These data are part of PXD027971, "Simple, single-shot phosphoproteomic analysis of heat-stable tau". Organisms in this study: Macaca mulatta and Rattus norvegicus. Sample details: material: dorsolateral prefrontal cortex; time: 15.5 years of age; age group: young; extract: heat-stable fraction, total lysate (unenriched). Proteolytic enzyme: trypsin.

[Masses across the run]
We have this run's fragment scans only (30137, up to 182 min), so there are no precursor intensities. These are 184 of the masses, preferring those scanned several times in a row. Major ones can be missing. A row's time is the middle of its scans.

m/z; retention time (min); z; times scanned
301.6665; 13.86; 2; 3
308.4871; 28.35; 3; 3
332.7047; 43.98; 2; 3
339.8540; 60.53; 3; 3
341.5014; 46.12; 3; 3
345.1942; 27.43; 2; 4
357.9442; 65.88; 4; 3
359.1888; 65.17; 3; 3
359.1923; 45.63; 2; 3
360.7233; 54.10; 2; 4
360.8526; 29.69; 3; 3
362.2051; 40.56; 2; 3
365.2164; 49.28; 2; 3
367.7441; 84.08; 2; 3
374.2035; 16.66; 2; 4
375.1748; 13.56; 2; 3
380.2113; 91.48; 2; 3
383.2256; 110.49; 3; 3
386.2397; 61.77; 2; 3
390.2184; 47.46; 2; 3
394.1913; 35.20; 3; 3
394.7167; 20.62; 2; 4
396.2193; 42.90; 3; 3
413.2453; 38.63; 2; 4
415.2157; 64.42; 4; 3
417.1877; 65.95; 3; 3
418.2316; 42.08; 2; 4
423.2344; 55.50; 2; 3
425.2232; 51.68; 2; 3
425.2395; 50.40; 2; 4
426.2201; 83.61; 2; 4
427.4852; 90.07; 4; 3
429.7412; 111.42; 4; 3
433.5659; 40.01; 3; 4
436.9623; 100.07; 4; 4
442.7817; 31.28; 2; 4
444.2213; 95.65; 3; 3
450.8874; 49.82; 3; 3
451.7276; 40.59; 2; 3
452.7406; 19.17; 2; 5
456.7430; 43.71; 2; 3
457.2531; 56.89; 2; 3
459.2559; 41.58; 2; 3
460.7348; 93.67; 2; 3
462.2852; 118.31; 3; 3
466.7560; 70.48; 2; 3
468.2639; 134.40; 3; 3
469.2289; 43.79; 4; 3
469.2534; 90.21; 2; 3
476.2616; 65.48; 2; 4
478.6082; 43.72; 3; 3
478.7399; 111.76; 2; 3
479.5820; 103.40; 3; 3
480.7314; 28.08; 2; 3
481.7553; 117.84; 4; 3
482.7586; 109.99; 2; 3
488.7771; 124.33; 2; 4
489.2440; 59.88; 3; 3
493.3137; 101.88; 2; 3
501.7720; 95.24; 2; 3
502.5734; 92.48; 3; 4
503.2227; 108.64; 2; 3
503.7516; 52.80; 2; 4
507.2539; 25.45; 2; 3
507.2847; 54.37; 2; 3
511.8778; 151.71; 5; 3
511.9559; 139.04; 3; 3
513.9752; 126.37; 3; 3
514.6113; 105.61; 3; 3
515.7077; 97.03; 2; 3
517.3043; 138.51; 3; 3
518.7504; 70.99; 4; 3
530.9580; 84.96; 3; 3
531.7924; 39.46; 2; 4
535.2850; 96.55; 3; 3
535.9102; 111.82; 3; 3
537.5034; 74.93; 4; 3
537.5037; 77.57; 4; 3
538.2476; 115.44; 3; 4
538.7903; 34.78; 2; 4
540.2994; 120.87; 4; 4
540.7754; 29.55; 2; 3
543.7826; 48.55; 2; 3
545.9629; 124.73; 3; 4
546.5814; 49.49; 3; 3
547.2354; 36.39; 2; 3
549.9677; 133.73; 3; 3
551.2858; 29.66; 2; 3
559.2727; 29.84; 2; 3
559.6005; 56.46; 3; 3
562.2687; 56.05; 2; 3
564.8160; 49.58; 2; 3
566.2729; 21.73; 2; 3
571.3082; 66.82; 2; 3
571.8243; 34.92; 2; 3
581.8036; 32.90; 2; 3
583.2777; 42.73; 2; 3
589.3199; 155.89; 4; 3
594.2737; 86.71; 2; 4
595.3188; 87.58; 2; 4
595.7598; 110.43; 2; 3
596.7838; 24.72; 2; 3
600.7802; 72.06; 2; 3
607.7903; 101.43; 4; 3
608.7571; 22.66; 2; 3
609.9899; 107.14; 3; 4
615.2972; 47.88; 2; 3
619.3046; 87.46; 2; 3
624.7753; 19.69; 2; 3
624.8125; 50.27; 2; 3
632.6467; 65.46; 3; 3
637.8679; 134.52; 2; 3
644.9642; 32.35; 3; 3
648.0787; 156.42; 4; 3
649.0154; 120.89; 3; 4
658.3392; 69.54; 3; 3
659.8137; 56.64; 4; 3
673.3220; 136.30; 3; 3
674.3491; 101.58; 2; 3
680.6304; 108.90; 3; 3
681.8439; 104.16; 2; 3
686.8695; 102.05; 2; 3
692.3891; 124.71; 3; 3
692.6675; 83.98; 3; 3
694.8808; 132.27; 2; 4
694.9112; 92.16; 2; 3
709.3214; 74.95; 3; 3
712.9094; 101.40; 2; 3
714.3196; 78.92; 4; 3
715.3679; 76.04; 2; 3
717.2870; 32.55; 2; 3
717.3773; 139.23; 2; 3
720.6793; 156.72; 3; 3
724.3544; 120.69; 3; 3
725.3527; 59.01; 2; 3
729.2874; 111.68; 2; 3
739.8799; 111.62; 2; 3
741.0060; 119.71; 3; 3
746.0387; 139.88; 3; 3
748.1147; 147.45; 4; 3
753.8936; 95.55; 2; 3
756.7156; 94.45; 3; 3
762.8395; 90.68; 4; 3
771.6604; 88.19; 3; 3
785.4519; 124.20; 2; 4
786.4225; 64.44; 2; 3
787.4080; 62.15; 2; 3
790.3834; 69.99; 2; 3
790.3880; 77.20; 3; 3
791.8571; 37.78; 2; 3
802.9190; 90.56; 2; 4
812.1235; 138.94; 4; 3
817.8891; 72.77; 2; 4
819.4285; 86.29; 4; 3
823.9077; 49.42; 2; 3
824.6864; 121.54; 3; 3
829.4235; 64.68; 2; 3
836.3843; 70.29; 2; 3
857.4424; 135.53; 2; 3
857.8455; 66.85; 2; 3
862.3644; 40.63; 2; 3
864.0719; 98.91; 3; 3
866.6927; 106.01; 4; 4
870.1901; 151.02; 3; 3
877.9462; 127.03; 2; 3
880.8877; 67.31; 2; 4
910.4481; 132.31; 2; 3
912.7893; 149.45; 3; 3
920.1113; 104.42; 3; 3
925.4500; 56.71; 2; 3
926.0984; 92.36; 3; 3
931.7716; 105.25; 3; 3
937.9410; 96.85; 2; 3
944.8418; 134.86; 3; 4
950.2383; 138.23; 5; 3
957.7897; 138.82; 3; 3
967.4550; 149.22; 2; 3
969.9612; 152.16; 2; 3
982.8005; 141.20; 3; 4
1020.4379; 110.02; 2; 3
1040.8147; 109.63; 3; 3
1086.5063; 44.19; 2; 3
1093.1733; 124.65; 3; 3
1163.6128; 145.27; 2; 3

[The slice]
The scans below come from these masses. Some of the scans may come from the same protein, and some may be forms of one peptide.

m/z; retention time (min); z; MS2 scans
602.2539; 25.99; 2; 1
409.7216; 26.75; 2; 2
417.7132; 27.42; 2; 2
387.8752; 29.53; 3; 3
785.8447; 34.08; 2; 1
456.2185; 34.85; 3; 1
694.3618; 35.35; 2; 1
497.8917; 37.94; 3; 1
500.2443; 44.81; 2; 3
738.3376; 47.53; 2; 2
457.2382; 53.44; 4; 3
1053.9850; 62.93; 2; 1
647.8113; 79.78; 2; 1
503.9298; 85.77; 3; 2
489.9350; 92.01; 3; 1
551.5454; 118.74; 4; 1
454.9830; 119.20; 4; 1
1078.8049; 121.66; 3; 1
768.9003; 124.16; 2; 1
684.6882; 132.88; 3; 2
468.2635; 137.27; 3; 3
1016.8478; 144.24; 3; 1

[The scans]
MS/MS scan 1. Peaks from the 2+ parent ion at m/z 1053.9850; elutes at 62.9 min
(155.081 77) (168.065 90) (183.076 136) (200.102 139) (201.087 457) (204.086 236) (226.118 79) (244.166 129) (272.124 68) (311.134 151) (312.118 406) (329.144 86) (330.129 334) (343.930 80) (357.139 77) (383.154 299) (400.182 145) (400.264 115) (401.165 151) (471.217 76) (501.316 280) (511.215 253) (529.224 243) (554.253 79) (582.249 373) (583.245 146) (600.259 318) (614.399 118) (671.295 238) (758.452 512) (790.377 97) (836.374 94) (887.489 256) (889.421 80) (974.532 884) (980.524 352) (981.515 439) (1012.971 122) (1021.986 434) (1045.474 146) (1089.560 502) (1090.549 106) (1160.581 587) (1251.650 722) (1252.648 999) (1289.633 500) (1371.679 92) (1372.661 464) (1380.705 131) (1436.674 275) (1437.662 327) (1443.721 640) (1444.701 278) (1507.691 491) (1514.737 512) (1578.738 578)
Ions assigned: 183.076 [b2-H2O], 200.102 [int(AQ)], 201.087 [b2], 244.166 [y2], 272.124 [int(AEA)], 311.134 [int(EAQ-H2O)], 312.118 [b3-H2O], 329.144 [int(EAQ)], 330.129 [b3], 383.154 [b4-H2O], 400.182 [int(AEAQ)], 400.264 [y3], 401.165 [b4], 501.316 [y4], 511.215 [b5-H2O], 529.224 [b5], 582.249 [b6-H2O], 583.245 [b6-NH3], 600.259 [b6], 614.399 [y5], 671.295 [b7], 758.452 [y7], 887.489 [y8], 889.421 [y17(2+)], 974.532 [y9], 1021.986 [p-CH4SO(2+)], 1045.474 [p-NH3(2+)], 1089.560 [y10], 1160.581 [y11], 1289.633 [y12], 1372.661 [y13-CH4SO], 1436.674 [y13], 1507.691 [y14], 1514.737 [y15-CH4SO], 1578.738 [y15]
Top hit: EAEAQAAM(+15.99)EAN(+0.98)SEGSLTRPK [0.99]
Protein: Complexin-1 (CPLX1, H9FP10)

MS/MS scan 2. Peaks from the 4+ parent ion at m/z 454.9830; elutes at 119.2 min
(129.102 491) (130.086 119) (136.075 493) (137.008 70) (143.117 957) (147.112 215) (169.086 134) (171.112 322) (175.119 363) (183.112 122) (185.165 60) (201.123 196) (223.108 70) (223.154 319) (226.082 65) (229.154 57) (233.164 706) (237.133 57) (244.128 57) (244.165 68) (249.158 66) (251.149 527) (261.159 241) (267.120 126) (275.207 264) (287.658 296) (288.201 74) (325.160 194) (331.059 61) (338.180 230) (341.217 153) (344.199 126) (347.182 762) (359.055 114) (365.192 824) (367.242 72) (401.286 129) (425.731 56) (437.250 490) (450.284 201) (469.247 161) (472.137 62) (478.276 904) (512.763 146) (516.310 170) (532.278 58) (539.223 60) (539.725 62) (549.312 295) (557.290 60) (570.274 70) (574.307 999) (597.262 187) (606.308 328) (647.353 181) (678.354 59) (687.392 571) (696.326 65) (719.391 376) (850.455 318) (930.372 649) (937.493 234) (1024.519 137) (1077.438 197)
Ions assigned: nothing assigned
Top hit: no peptide assigned
Seems to contain ions of: HLNLAENSSYIHVYR, 4+, precursor 454.73. Ions: 175.119 [y1], 251.149 [b2], 338.180 [y2], 365.192 [b3], 437.250 [y3], 478.276 [b4], 549.312 [b5], 574.307 [y4], 678.354 [b6], 687.392 [y5], 850.455 [y6], 937.493 [y7], 1024.519 [y8]

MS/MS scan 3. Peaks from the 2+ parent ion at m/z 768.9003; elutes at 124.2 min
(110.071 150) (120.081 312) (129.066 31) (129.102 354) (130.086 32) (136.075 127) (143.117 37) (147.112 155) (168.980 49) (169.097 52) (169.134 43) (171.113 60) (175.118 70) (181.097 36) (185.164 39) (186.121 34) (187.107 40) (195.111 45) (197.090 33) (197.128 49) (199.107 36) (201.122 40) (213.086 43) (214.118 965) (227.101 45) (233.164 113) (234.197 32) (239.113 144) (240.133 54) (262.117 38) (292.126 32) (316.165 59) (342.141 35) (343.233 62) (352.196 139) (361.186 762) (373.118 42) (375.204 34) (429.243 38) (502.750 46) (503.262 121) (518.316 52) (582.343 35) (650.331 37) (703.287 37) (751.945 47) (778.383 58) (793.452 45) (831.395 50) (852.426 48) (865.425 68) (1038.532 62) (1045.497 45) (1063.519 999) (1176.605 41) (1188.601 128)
Ions assigned: 120.081 [imm. F], 129.102 [y1-H2O], 130.086 [y1-NH3], 147.112 [y1], 169.134 [int(PV-CO)], 171.113 [int(PT-CO)], 181.097 [int(PT-H2O)], 186.121 [a2], 197.090 [b2-NH3], 197.128 [int(PV)], 199.107 [int(PT)], 214.118 [b2], 262.117 [int(NF)], 343.233 [y3], 361.186 [b3], 375.204 [int(NFI)], 503.262 [y4], 650.331 [y5], 865.425 [y8], 1063.519 [y10], 1176.605 [y11]
Top hit: VNFIPTGSAFC(+57.02)PVK [0.99]
Protein: Glucocorticoid induced 1 (GLCCI1, A0A5F7ZX88)

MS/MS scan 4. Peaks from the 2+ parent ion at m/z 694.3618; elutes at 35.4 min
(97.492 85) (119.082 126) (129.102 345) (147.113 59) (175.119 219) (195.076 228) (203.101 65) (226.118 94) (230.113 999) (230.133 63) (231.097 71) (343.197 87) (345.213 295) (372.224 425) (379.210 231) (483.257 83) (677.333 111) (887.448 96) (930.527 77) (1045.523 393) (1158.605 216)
Ions assigned: 129.102 [y1-H2O], 147.113 [y1], 226.118 [int(QP)], 230.113 [b2], 343.197 [b3], 372.224 [y3], 483.257 [b5-H2O], 887.448 [y8], 1045.523 [y10], 1158.605 [y11]
Top hit: TQISAAQSTQPQK [0.90]
Protein: Ubiquitin-associated protein 2 (UBAP2, H9ZB74)

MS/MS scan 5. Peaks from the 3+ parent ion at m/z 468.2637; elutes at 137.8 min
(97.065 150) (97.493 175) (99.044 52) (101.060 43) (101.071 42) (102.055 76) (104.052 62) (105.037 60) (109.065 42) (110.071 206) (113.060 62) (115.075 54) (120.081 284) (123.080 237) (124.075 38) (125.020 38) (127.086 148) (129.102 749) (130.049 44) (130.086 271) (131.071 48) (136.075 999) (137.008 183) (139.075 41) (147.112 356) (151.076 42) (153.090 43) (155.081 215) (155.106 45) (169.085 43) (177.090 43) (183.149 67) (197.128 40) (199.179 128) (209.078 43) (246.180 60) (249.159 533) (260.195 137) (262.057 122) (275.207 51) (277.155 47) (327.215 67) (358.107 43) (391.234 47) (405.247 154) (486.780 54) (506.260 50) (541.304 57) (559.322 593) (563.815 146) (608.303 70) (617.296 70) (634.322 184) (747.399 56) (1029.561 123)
Ions assigned: 101.071 [imm. Q], 104.052 [imm. M], 129.102 [y1-H2O], 130.086 [y1-NH3], 136.075 [imm. Y], 147.112 [y1], 260.195 [y2], 391.234 [y3], 405.247 [b3], 506.260 [y4], 541.304 [b5-H2O], 559.322 [b5], 608.303 [int(PGPLQD)], 617.296 [y5-NH3], 634.322 [y5], 747.399 [y6]
Top hit: KYLPGPLQDMLK [0.99]
Protein: Complexin-1 (CPLX1, H9FP10)

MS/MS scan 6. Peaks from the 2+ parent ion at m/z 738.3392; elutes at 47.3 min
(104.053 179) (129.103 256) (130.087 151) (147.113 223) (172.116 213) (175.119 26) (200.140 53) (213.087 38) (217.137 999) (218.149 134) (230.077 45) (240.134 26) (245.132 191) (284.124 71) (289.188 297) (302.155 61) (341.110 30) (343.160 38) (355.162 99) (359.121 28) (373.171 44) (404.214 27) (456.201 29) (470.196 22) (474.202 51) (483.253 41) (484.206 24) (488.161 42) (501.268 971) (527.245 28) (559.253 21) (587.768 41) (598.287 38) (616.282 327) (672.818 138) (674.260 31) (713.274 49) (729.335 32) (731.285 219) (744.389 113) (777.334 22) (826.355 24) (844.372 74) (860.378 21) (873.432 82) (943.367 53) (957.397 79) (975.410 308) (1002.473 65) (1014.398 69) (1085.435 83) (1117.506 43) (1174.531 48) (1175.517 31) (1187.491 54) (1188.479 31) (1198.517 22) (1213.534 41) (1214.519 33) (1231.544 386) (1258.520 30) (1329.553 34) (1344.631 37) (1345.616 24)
Ions assigned: 104.053 [imm. M], 129.103 [y1-H2O], 130.087 [y1-NH3], 147.113 [y1], 200.140 [y2-H2O], 213.087 [int(DP)], 217.137 [a2], 218.149 [y2], 230.077 [int(GGD)], 245.132 [b2], 284.124 [int(PDA)], 289.188 [y3], 302.155 [b3], 343.160 [int(LGGD)], 355.162 [int(PDAA)], 359.121 [int(GGDE)], 373.171 [int(EKD)], 404.214 [y4], 474.202 [b5], 483.253 [y5-H2O], 501.268 [y5], 559.253 [y10(2+)], 587.768 [y11(2+)], 598.287 [y6-H2O], 672.818 [y13(2+)], 729.335 [p-H2O(2+)], 744.389 [y7], 860.378 [b8], 873.432 [y8], 957.397 [b9-H2O], 975.410 [b9], 1002.473 [y9], 1117.506 [y10], 1174.531 [y11], 1187.491 [b11], 1213.534 [y12-H2O], 1214.519 [y12-NH3], 1231.544 [y12], 1258.520 [b12], 1329.553 [b13], 1344.631 [y13]
Top hit: MLGGDEEKDPDAAK [0.99]
Protein: Complexin-1 (CPLX1, H9FP10)

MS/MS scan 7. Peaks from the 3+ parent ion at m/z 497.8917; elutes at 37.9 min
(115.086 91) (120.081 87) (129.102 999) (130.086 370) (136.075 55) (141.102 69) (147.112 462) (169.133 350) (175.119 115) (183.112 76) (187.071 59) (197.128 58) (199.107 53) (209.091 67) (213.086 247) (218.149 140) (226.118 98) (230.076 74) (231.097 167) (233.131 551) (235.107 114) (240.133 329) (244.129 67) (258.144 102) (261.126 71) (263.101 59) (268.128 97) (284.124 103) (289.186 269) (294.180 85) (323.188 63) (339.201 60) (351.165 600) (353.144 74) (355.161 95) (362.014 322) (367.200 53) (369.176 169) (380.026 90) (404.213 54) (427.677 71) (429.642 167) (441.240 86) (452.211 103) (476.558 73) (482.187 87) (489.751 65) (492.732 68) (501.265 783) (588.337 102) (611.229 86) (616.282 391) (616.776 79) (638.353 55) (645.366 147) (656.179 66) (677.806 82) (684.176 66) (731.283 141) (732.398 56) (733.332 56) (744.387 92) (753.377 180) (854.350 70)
Against scan 6, the neutral mass is about 15.99 Da heavier. Shared peaks include scan 6's y1, y2, y3, y4, y5 and y7. Moved by the same mass: that scan's b2 to 261.126.
Ions assigned: 129.102 [y1-H2O], 130.086 [y1-NH3], 147.112 [y1], 197.128 [b2-CH4SO], 218.149 [y2], 230.076 [int(GGD)], 233.131 [a2], 261.126 [b2], 284.124 [int(PDA)], 289.186 [y3], 355.161 [int(PDAA)], 404.213 [y4], 476.558 [p-CH4SO(3+)], 492.732 [y9-H2O(2+)], 501.265 [y5], 744.387 [y7]
Top hit: M(+15.99)LGGDEEKDPDAAK [0.99]
Protein: Complexin-1 (CPLX1, H9FP10)

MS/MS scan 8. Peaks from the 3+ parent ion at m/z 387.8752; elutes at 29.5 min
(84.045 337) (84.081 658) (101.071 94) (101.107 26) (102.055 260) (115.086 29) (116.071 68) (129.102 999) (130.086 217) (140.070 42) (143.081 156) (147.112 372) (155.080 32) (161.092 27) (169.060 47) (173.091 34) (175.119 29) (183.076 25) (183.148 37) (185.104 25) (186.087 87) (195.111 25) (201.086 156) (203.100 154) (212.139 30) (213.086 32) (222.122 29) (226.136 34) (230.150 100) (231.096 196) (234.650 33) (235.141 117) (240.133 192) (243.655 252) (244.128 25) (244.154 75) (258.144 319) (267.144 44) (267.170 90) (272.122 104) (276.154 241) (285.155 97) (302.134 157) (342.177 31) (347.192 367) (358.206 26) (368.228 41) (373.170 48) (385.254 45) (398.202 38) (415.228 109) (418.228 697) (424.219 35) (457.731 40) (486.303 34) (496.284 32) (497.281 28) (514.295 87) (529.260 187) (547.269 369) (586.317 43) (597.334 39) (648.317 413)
Ions assigned: 84.045 [imm. E-H2O], 84.081 [imm. K-NH3], 101.071 [imm. Q], 101.107 [imm. K], 102.055 [imm. E], 115.086 [int(AA-CO)], 129.102 [y1-H2O], 130.086 [y1-NH3], 143.081 [int(AA)], 147.112 [y1], 173.091 [int(EA-CO)], 183.076 [int(EA-H2O)], 186.087 [int(QG)], 201.086 [int(EA)], 203.100 [int(TE-CO)], 212.139 [b2-H2O], 213.086 [int(TE-H2O)], 230.150 [b2], 231.096 [int(TE)], 258.144 [y2-H2O], 272.122 [int(EAA)], 276.154 [y2], 285.155 [int(QGV)], 302.134 [int(TEA)], 347.192 [y3], 358.206 [b3], 373.170 [int(TEAA)], 398.202 [b4-NH3], 415.228 [b4], 418.228 [y4], 457.731 [y9-H2O(2+)], 486.303 [a5], 496.284 [b5-H2O], 514.295 [b5], 529.260 [y5-H2O], 547.269 [y5], 597.334 [b6-H2O], 648.317 [y6]
Top hit: TKQGVTEAAEK [0.99]
Protein: Gamma-synuclein (EGK_19662, A0A8J8XDQ0) (or a close relative)

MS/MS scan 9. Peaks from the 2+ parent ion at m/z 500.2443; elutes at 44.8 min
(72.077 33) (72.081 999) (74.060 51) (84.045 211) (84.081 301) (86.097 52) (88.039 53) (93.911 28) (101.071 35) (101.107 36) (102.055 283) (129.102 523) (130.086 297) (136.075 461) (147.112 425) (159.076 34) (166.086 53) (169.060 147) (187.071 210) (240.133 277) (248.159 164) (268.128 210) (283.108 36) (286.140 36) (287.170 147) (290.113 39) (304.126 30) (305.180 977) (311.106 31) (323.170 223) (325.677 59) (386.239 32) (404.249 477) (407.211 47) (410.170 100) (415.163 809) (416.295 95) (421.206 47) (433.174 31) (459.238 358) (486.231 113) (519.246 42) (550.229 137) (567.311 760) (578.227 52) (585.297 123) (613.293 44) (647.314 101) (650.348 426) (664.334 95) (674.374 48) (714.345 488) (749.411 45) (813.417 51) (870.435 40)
Ions assigned: 72.081 [imm. V], 74.060 [imm. T], 84.045 [imm. E-H2O], 84.081 [imm. K-NH3], 101.107 [imm. K], 102.055 [a1], 129.102 [y1-H2O], 130.086 [y1-NH3], 136.075 [imm. Y], 147.112 [y1], 159.076 [a2], 169.060 [b2-H2O], 187.071 [b2], 248.159 [y2], 268.128 [b3-H2O], 283.108 [int(M(+15.99)Y-CO)], 286.140 [b3], 287.170 [y3-H2O], 305.180 [y3], 311.106 [int(M(+15.99)Y)], 386.239 [y4-H2O], 404.249 [y4], 407.211 [y7(2+)], 410.170 [int(VM(+15.99)Y)], 415.163 [b4-H2O], 421.206 [int(YVGT)], 433.174 [b4], 567.311 [y5], 578.227 [b5-H2O], 650.348 [y6-CH4SO], 714.345 [y6], 749.411 [y7-CH4SO], 813.417 [y7], 870.435 [y8]
Top hit: EGVM(+15.99)YVGTK [0.99]
Protein: Gamma-synuclein (EGK_19662, A0A8J8XDQ0)

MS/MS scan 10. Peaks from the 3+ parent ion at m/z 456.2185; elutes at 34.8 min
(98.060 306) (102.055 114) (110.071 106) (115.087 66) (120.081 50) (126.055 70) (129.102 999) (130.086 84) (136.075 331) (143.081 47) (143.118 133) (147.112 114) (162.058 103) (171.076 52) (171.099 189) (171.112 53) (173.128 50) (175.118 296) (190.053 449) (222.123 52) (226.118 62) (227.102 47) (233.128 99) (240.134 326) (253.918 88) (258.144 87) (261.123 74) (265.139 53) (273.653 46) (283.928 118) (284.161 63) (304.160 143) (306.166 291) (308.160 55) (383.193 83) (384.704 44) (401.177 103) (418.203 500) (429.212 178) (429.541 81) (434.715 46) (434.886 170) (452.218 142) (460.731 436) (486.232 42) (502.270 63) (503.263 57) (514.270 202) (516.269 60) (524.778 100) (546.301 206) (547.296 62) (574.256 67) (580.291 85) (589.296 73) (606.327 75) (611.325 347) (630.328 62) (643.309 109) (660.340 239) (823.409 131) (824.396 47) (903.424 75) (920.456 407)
Ions assigned: 102.055 [imm. E], 136.075 [imm. Y], 162.058 [a1], 175.118 [y1], 190.053 [b1], 233.128 [int(PY-CO)], 240.134 [int(EK-H2O)], 258.144 [int(EK)], 261.123 [int(PY)], 265.139 [y4-NH3(2+)], 273.653 [y4(2+)], 304.160 [y2], 383.193 [b3-CH4SO], 401.177 [y3-NH3], 418.203 [y3], 434.886 [p-CH4SO(3+)], 452.218 [y7-NH3(2+)], 460.731 [y7(2+)], 486.232 [int(NKNE)], 503.263 [int(KPYN)], 516.269 [y8-NH3(2+)], 524.778 [y8(2+)], 546.301 [y4], 580.291 [y9-H2O(2+)], 589.296 [y9(2+)], 643.309 [y5-NH3], 660.340 [y5], 823.409 [y6], 903.424 [y7-NH3], 920.456 [y7]
Top hit: (+42.01)-M(+15.99)EKPYNKNER [0.99]
Protein: Transcription elongation factor A like 6 (TCEAL6, F6V1R2)

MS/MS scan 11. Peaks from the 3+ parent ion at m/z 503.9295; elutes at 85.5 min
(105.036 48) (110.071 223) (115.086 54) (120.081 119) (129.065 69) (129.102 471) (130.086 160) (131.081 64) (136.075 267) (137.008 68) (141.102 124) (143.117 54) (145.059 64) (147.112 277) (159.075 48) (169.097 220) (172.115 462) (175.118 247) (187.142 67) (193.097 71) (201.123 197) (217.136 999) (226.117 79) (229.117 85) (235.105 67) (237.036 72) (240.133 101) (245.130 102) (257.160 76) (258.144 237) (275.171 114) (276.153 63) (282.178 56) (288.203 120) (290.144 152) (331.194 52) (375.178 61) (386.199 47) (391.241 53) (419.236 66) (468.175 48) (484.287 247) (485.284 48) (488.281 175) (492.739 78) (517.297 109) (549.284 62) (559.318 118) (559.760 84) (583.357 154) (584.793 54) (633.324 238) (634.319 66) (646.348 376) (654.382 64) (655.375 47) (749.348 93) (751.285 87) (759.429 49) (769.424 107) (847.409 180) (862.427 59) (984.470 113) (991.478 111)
Ions assigned: 110.071 [imm. H], 129.102 [y1-H2O], 130.086 [y1-NH3], 147.112 [y1], 217.136 [a2], 245.130 [b2], 257.160 [y2-H2O], 258.144 [y2-NH3], 275.171 [y2], 282.178 [int(IPA)], 386.199 [y3-H2O], 419.236 [int(PALH)], 492.739 [y8(2+)], 517.297 [y4], 549.284 [y9(2+)], 584.793 [y10(2+)], 633.324 [y11(2+)], 847.409 [y7], 984.470 [y8]
Top hit: MIPALHNTDLEQK [0.99]
Protein: Protein phosphatase 1 regulatory subunit 17 (PPP1R17, G7MLJ2)

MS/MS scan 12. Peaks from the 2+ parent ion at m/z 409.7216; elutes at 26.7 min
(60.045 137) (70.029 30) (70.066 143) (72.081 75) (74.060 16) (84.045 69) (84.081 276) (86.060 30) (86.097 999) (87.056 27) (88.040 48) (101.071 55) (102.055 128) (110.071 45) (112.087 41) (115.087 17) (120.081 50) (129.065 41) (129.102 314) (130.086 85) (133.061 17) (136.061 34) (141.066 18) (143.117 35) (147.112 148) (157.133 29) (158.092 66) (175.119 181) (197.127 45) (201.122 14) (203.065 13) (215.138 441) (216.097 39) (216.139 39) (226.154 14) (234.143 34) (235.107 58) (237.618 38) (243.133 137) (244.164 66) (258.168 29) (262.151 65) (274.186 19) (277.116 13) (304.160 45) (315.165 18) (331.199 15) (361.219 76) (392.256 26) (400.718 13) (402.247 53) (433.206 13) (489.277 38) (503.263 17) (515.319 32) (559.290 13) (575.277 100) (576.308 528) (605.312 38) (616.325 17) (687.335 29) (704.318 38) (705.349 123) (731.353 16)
Ions assigned: 60.045 [imm. S], 72.081 [imm. V], 84.045 [imm. E-H2O], 86.097 [imm. L/I], 101.071 [imm. Q], 102.055 [imm. E], 112.087 [imm. R-NH3], 158.092 [y1-NH3], 175.119 [y1], 215.138 [a2], 216.097 [int(SQ)], 216.139 [a2 isotope], 243.133 [b2], 262.151 [y2], 315.165 [int(SQV)], 361.219 [y3], 400.718 [p-H2O(2+)], 489.277 [y4], 576.308 [y5], 687.335 [y6-H2O], 705.349 [y6]
Top hit: LESQVSR [0.99]
Protein: LRR binding FLII interacting protein 1 (LRRFIP1, F7FEW0)

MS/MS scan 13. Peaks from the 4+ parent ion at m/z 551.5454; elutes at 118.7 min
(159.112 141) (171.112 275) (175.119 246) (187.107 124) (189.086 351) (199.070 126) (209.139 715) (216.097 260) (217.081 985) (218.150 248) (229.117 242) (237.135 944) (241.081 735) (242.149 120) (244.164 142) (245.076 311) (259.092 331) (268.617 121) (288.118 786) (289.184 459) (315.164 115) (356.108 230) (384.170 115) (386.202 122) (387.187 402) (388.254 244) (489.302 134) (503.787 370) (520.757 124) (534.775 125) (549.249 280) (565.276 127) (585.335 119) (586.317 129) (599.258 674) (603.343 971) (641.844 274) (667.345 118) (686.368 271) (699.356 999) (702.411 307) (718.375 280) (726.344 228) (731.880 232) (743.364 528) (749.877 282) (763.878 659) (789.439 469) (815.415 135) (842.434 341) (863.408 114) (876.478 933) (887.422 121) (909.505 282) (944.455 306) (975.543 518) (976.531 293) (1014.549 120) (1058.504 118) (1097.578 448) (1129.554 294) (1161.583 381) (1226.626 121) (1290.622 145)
Ions assigned: 218.150 [y2], 242.149 [int(VAA)], 288.118 [int(SEA)], 289.184 [y3], 315.164 [int(VNT)], 386.202 [int(KEQ)], 387.187 [int(AVSE)], 388.254 [y4], 489.302 [y5], 520.757 [b10-H2O(2+)], 565.276 [b11(2+)], 585.335 [y6-H2O], 586.317 [y6-NH3], 603.343 [y6], 702.411 [y7], 726.344 [b7-NH3], 743.364 [b7], 789.439 [y8], 842.434 [b8], 876.478 [y9], 975.543 [y10], 1058.504 [b10], 1129.554 [b11]
Top hit: TKEQANAVSEAVVSSVNTVAAK [0.99]
Protein: Gamma-synuclein (EGK_19662, A0A8J8XDQ0)

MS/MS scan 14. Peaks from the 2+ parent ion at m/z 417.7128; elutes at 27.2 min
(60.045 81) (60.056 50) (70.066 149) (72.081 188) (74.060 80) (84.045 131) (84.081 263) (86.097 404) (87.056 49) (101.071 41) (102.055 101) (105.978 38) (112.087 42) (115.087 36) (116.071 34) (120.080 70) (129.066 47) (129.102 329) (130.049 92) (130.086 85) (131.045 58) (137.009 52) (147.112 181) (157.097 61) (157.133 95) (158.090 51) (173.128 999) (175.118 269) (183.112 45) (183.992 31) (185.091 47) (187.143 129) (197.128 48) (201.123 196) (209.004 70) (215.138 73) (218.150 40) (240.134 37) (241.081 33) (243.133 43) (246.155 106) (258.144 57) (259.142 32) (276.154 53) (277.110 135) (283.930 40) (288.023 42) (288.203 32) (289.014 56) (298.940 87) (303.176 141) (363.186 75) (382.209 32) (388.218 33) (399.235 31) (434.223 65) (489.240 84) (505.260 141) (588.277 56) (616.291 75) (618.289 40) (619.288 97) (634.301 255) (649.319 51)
Ions assigned: 60.045 [a1], 84.045 [imm. E-H2O], 84.081 [imm. K-NH3], 86.097 [imm. L/I], 102.055 [imm. E], 129.102 [y1-H2O], 130.086 [y1-NH3], 147.112 [y1], 173.128 [a2], 183.112 [b2-H2O], 201.123 [b2], 215.138 [int(LE-CO)], 243.133 [int(LE)], 258.144 [y2-H2O], 276.154 [y2], 363.186 [y3], 434.223 [y4], 505.260 [y5], 616.291 [y6-H2O], 634.301 [y6]
Top hit: SLEAASEK [0.99]
Protein: Tropomyosin 4 (TPM4, I0FUR1)

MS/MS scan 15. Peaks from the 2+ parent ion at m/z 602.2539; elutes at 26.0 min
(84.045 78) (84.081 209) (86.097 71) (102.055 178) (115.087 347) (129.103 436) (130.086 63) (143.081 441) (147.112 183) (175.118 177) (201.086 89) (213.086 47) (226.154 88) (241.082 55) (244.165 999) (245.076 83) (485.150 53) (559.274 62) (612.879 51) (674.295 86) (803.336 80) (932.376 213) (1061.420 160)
Ions assigned: 84.045 [imm. E-H2O], 84.081 [imm. K-NH3], 102.055 [imm. E], 115.087 [a2], 129.103 [y1-H2O], 130.086 [y1-NH3], 143.081 [b2], 147.112 [y1], 201.086 [int(AE)], 213.086 [int(DP)], 226.154 [y2-H2O], 244.165 [y2], 245.076 [int(ED)], 559.274 [y5], 674.295 [y6], 803.336 [y7], 932.376 [y8], 1061.420 [y9]
Top hit: AAEEEDEADPK [0.99]
Protein: Parathymosin (EGK_03287, G7N5T6)

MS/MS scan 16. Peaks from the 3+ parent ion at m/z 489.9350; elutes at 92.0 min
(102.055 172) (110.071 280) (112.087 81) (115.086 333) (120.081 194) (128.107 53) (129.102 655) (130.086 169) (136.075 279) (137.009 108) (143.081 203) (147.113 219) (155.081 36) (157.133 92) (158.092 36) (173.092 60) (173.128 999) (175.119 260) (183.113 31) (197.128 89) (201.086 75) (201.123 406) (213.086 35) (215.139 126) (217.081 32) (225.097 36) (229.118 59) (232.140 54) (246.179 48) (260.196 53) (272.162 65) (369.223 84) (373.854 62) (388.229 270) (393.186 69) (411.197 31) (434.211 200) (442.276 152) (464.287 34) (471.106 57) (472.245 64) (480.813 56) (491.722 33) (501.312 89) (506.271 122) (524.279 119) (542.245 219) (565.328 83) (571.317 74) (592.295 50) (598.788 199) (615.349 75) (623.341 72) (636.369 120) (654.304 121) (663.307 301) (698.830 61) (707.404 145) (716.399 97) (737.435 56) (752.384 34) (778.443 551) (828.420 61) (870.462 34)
Ions assigned: 102.055 [imm. E], 110.071 [imm. H], 112.087 [imm. R-NH3], 158.092 [y1-NH3], 175.119 [y1], 225.097 [b2], 232.140 [y2], 388.229 [y4], 393.186 [b4-H2O], 411.197 [b4], 501.312 [y5], 506.271 [b5-H2O], 524.279 [b5], 615.349 [y6], 623.341 [b6], 716.399 [y7], 752.384 [b7], 828.420 [y8-NH3]
Top hit: HSVSIVETNLGVGR [0.99]
Protein: Rap guanine nucleotide exchange factor 2 (RAPGEF2, A0A1D5Q7Y4)

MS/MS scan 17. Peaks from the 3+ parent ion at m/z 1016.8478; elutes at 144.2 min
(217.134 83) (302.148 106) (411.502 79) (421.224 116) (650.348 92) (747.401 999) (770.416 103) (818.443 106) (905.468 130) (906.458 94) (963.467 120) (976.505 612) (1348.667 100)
Ions assigned: 217.134 [a2], 302.148 [b3], 650.348 [y6], 747.401 [y7], 818.443 [y8], 905.468 [y9], 963.467 [b11], 976.505 [y10]
Top hit: FPGFGSGAGGKPLEGLSNGNNIASAPPFTSAK selected as M+1 [0.55]
Protein: Nuclear pore complex protein Nup50 (NUP50, F6YDF5), if the peptide is right

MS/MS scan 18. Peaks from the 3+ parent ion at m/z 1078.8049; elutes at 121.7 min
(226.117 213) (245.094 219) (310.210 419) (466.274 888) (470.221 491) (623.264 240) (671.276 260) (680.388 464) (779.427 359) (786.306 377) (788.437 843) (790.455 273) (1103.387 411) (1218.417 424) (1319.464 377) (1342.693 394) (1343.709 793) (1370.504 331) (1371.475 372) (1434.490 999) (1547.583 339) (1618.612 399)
Ions assigned: 310.210 [int(PLV)], 470.221 [int(PDEK)], 623.264 [b6], 671.276 [y5], 786.306 [y6], 1103.387 [y9], 1218.417 [y10], 1319.464 [y11], 1434.490 [y12], 1547.583 [y13], 1618.612 [y14]
Top hit: GYSSLDQSPDEKPLVALDTDSDDDFDM(+15.99)SR [0.90]
Protein: Family with sequence similarity 219 member A (FAM219A, F7HCD2)

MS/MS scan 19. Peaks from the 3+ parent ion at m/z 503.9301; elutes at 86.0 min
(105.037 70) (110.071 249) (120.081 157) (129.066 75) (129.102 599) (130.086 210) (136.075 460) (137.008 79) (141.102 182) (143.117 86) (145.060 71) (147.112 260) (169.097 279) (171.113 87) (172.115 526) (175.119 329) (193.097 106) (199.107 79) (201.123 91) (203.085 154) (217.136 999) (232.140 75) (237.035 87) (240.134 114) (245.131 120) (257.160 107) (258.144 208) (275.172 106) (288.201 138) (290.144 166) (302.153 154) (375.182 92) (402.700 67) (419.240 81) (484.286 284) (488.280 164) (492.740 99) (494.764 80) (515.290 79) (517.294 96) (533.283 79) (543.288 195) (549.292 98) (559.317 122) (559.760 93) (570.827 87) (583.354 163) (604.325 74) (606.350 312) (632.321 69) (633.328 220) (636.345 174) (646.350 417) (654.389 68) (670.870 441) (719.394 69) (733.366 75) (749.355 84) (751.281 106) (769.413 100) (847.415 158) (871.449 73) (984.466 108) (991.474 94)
The same precursor as scan 11. Recurring here: that scan's y1, y2, y4, y7, y8, y8(2+), y9(2+) and y11(2+).
Ions assigned: 110.071 [imm. H], 129.102 [y1-H2O], 130.086 [y1-NH3], 147.112 [y1], 217.136 [a2], 245.131 [b2], 257.160 [y2-H2O], 258.144 [y2-NH3], 275.172 [y2], 419.240 [int(PALH)], 492.740 [y8(2+)], 517.294 [y4], 533.283 [int(PALHN)], 549.292 [y9(2+)], 632.321 [y5], 633.328 [y11(2+)], 733.366 [y6], 847.415 [y7], 984.466 [y8]
Top hit: MIPALHNTDLEQK [0.99]
Protein: Protein phosphatase 1 regulatory subunit 17 (PPP1R17, G7MLJ2)

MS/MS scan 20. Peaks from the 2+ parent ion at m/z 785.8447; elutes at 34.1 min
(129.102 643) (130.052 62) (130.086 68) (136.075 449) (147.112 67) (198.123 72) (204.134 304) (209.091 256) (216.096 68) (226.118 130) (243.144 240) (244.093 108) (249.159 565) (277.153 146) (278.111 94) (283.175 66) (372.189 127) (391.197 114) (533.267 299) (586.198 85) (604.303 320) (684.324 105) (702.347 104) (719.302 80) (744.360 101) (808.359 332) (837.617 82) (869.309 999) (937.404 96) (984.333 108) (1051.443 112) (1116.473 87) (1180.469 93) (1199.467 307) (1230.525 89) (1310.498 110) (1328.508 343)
Ions assigned: 129.102 [y1-H2O], 130.086 [y1-NH3], 136.075 [imm. Y], 147.112 [y1], 204.134 [y2], 249.159 [a2], 277.153 [b2], 391.197 [b3], 533.267 [y5], 604.303 [y6], 744.360 [y8-CH4SO], 808.359 [y8], 937.404 [y9], 1051.443 [y10], 1230.525 [y12-CH4SO]
Top hit: LYNENEGM(+15.99)ASNQGK [0.99]
Protein: Transcription elongation factor A like 4 (TCEAL4, F6WKV6)

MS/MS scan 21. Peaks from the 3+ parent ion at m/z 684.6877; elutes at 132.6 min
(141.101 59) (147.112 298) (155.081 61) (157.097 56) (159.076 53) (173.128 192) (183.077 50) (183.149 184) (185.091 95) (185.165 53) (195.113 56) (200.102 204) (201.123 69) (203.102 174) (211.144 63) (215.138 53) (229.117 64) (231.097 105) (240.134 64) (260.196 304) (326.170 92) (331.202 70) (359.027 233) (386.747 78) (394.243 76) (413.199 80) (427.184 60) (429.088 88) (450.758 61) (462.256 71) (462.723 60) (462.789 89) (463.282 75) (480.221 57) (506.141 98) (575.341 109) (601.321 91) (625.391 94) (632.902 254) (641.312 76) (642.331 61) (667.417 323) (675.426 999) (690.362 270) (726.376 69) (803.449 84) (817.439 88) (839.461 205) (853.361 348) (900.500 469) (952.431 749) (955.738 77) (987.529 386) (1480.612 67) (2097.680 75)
Ions assigned: 147.112 [y1], 157.097 [int(SP-CO)], 173.128 [int(IS-CO)], 183.149 [int(PL-CO)], 185.091 [int(SP)], 201.123 [int(IS)], 203.102 [a2], 211.144 [int(PL)], 229.117 [int(LD)], 231.097 [b2], 260.196 [y2], 326.170 [int(PLD)], 413.199 [int(SPLD)], 427.184 [b7(2+)], 450.758 [y8(2+)], 462.256 [y4], 480.221 [int(HENV)], 575.341 [y5], 641.312 [int(PLDLSD)], 690.362 [y6], 803.449 [y7], 853.361 [b7], 900.500 [y8], 952.431 [b8], 987.529 [y9]
Top hit: TEEIHENVISPLDLSDIK [0.99]
Protein: Alpha-2-macroglobulin receptor-associated protein (LRPAP1, A0A5F7ZYE4)

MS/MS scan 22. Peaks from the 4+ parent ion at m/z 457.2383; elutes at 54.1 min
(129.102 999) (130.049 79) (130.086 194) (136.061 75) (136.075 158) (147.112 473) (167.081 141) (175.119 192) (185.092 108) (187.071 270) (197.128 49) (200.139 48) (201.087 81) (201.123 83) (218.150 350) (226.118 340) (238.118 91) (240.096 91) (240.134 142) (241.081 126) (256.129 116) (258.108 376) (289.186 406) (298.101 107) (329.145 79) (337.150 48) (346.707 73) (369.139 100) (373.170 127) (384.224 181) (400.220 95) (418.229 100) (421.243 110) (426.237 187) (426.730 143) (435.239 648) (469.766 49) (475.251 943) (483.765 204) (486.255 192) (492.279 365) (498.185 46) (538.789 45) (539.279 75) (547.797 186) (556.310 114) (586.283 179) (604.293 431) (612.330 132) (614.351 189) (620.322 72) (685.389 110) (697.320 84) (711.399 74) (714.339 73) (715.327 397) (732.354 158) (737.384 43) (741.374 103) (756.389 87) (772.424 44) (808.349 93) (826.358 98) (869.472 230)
Ions assigned: 129.102 [y1-H2O], 130.086 [y1-NH3], 147.112 [y1], 167.081 [int(PS-H2O)], 185.092 [int(PS)], 187.071 [int(EG)], 200.139 [y2-H2O], 201.087 [int(EA)], 201.123 [y2-NH3], 218.150 [y2], 226.118 [int(PQ)], 238.118 [int(PSA-H2O)], 240.096 [int(QE-H2O)], 240.134 [b2-H2O], 256.129 [int(PSA)], 258.108 [int(QE)], 289.186 [y3], 329.145 [int(GEAA)], 373.170 [b3], 384.224 [int(KPSA)], 400.220 [y4-H2O], 418.229 [y4], 426.237 [b8-H2O(2+)], 426.730 [b8-NH3(2+)], 435.239 [b8(2+)], 475.251 [y5], 483.765 [b9(2+)], 486.255 [b4], 538.789 [b10-H2O(2+)], 539.279 [b10-NH3(2+)], 547.797 [b10(2+)], 586.283 [y6-H2O], 604.293 [y6], 614.351 [b5], 711.399 [b6], 714.339 [y7-H2O], 715.327 [y7-NH3], 732.354 [y7], 869.472 [b8]
Top hit: KEDLKPSAPQQEGEAAK [0.99]
Protein: Gamma-synuclein (EGK_19662, A0A8J8XDQ0)

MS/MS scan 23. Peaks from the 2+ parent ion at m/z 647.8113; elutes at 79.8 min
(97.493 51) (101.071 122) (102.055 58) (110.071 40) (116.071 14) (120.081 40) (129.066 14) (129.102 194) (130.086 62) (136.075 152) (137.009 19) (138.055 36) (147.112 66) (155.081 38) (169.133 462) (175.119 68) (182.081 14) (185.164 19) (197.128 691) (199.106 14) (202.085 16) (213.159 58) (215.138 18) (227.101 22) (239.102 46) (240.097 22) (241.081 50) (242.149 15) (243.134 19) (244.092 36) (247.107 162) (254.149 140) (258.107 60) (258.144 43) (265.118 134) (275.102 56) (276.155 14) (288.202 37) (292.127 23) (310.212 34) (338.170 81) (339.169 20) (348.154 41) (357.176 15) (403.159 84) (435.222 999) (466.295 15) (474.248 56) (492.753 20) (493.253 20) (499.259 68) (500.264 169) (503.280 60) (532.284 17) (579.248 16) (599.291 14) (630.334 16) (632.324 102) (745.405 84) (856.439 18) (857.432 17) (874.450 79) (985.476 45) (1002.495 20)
Ions assigned: 101.071 [imm. Q], 102.055 [a1], 129.102 [y1-H2O], 130.086 [y1-NH3], 136.075 [imm. Y], 147.112 [y1], 258.144 [y2-H2O], 265.118 [a2], 275.102 [b2-H2O], 276.155 [y2], 357.176 [int(IEN)], 403.159 [b3-H2O], 492.753 [y8-H2O(2+)], 493.253 [y8-H2O(2+) isotope], 503.280 [y4], 632.324 [y5], 745.405 [y6], 856.439 [y7-H2O], 874.450 [y7], 985.476 [y8-NH3]
Top hit: EYQEIENLEK [0.99]
Protein: ASNSD1 upstream open reading frame (A0A5F8AEU6)

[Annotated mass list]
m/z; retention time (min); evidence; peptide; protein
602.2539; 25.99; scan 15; AAEEEDEADPK; Parathymosin (G7N5T6)
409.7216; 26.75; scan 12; LESQVSR; LRRFIP1
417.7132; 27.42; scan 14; SLEAASEK; TPM4
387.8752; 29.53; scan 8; TKQGVTEAAEK; Gamma-synuclein (A0A8J8XDQ0) (or a close relative)
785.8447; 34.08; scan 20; LYNENEGM(+15.99)ASNQGK; TCEAL4
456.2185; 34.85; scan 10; (+42.01)-M(+15.99)EKPYNKNER; TCEAL6
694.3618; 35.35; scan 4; TQISAAQSTQPQK; UBAP2
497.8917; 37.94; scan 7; M(+15.99)LGGDEEKDPDAAK; CPLX1
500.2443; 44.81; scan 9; EGVM(+15.99)YVGTK; Gamma-synuclein (A0A8J8XDQ0)
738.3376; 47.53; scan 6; MLGGDEEKDPDAAK; CPLX1
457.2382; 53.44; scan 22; KEDLKPSAPQQEGEAAK; Gamma-synuclein (A0A8J8XDQ0)
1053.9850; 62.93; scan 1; EAEAQAAM(+15.99)EAN(+0.98)SEGSLTRPK; CPLX1
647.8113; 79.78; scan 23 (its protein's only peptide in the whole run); EYQEIENLEK; ASNSD1 upstream open reading frame (A0A5F8AEU6) (rests on one peptide)
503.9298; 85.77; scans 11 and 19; MIPALHNTDLEQK; PPP1R17
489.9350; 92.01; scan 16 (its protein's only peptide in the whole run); HSVSIVETNLGVGR; RAPGEF2 (rests on one peptide)
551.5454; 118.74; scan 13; TKEQANAVSEAVVSSVNTVAAK; Gamma-synuclein (A0A8J8XDQ0)
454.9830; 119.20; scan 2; unlabelled; -
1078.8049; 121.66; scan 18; GYSSLDQSPDEKPLVALDTDSDDDFDM(+15.99)SR; FAM219A
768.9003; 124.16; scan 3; VNFIPTGSAFC(+57.02)PVK; GLCCI1
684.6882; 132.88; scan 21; TEEIHENVISPLDLSDIK; LRPAP1
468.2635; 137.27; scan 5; KYLPGPLQDMLK; CPLX1
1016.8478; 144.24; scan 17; FPGFGSGAGGKPLEGLSNGNNIASAPPFTSAK selected as M+1 (uncertain); NUP50, if the peptide is right

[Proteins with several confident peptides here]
- Scans 1, 5, 6 and 7: 3 peptides of Complexin-1 (CPLX1, H9FP10). These scans cover residues 19-32, 79-98 and 122-133 of its 134 residues.
- Scans 8, 9, 13 and 22: 4 peptides of Gamma-synuclein (EGK_19662, A0A8J8XDQ0). These scans cover residues 22-32, 35-43, 59-80 and 97-113 of its 127 residues. 1 of the peptides could also come from a close relative.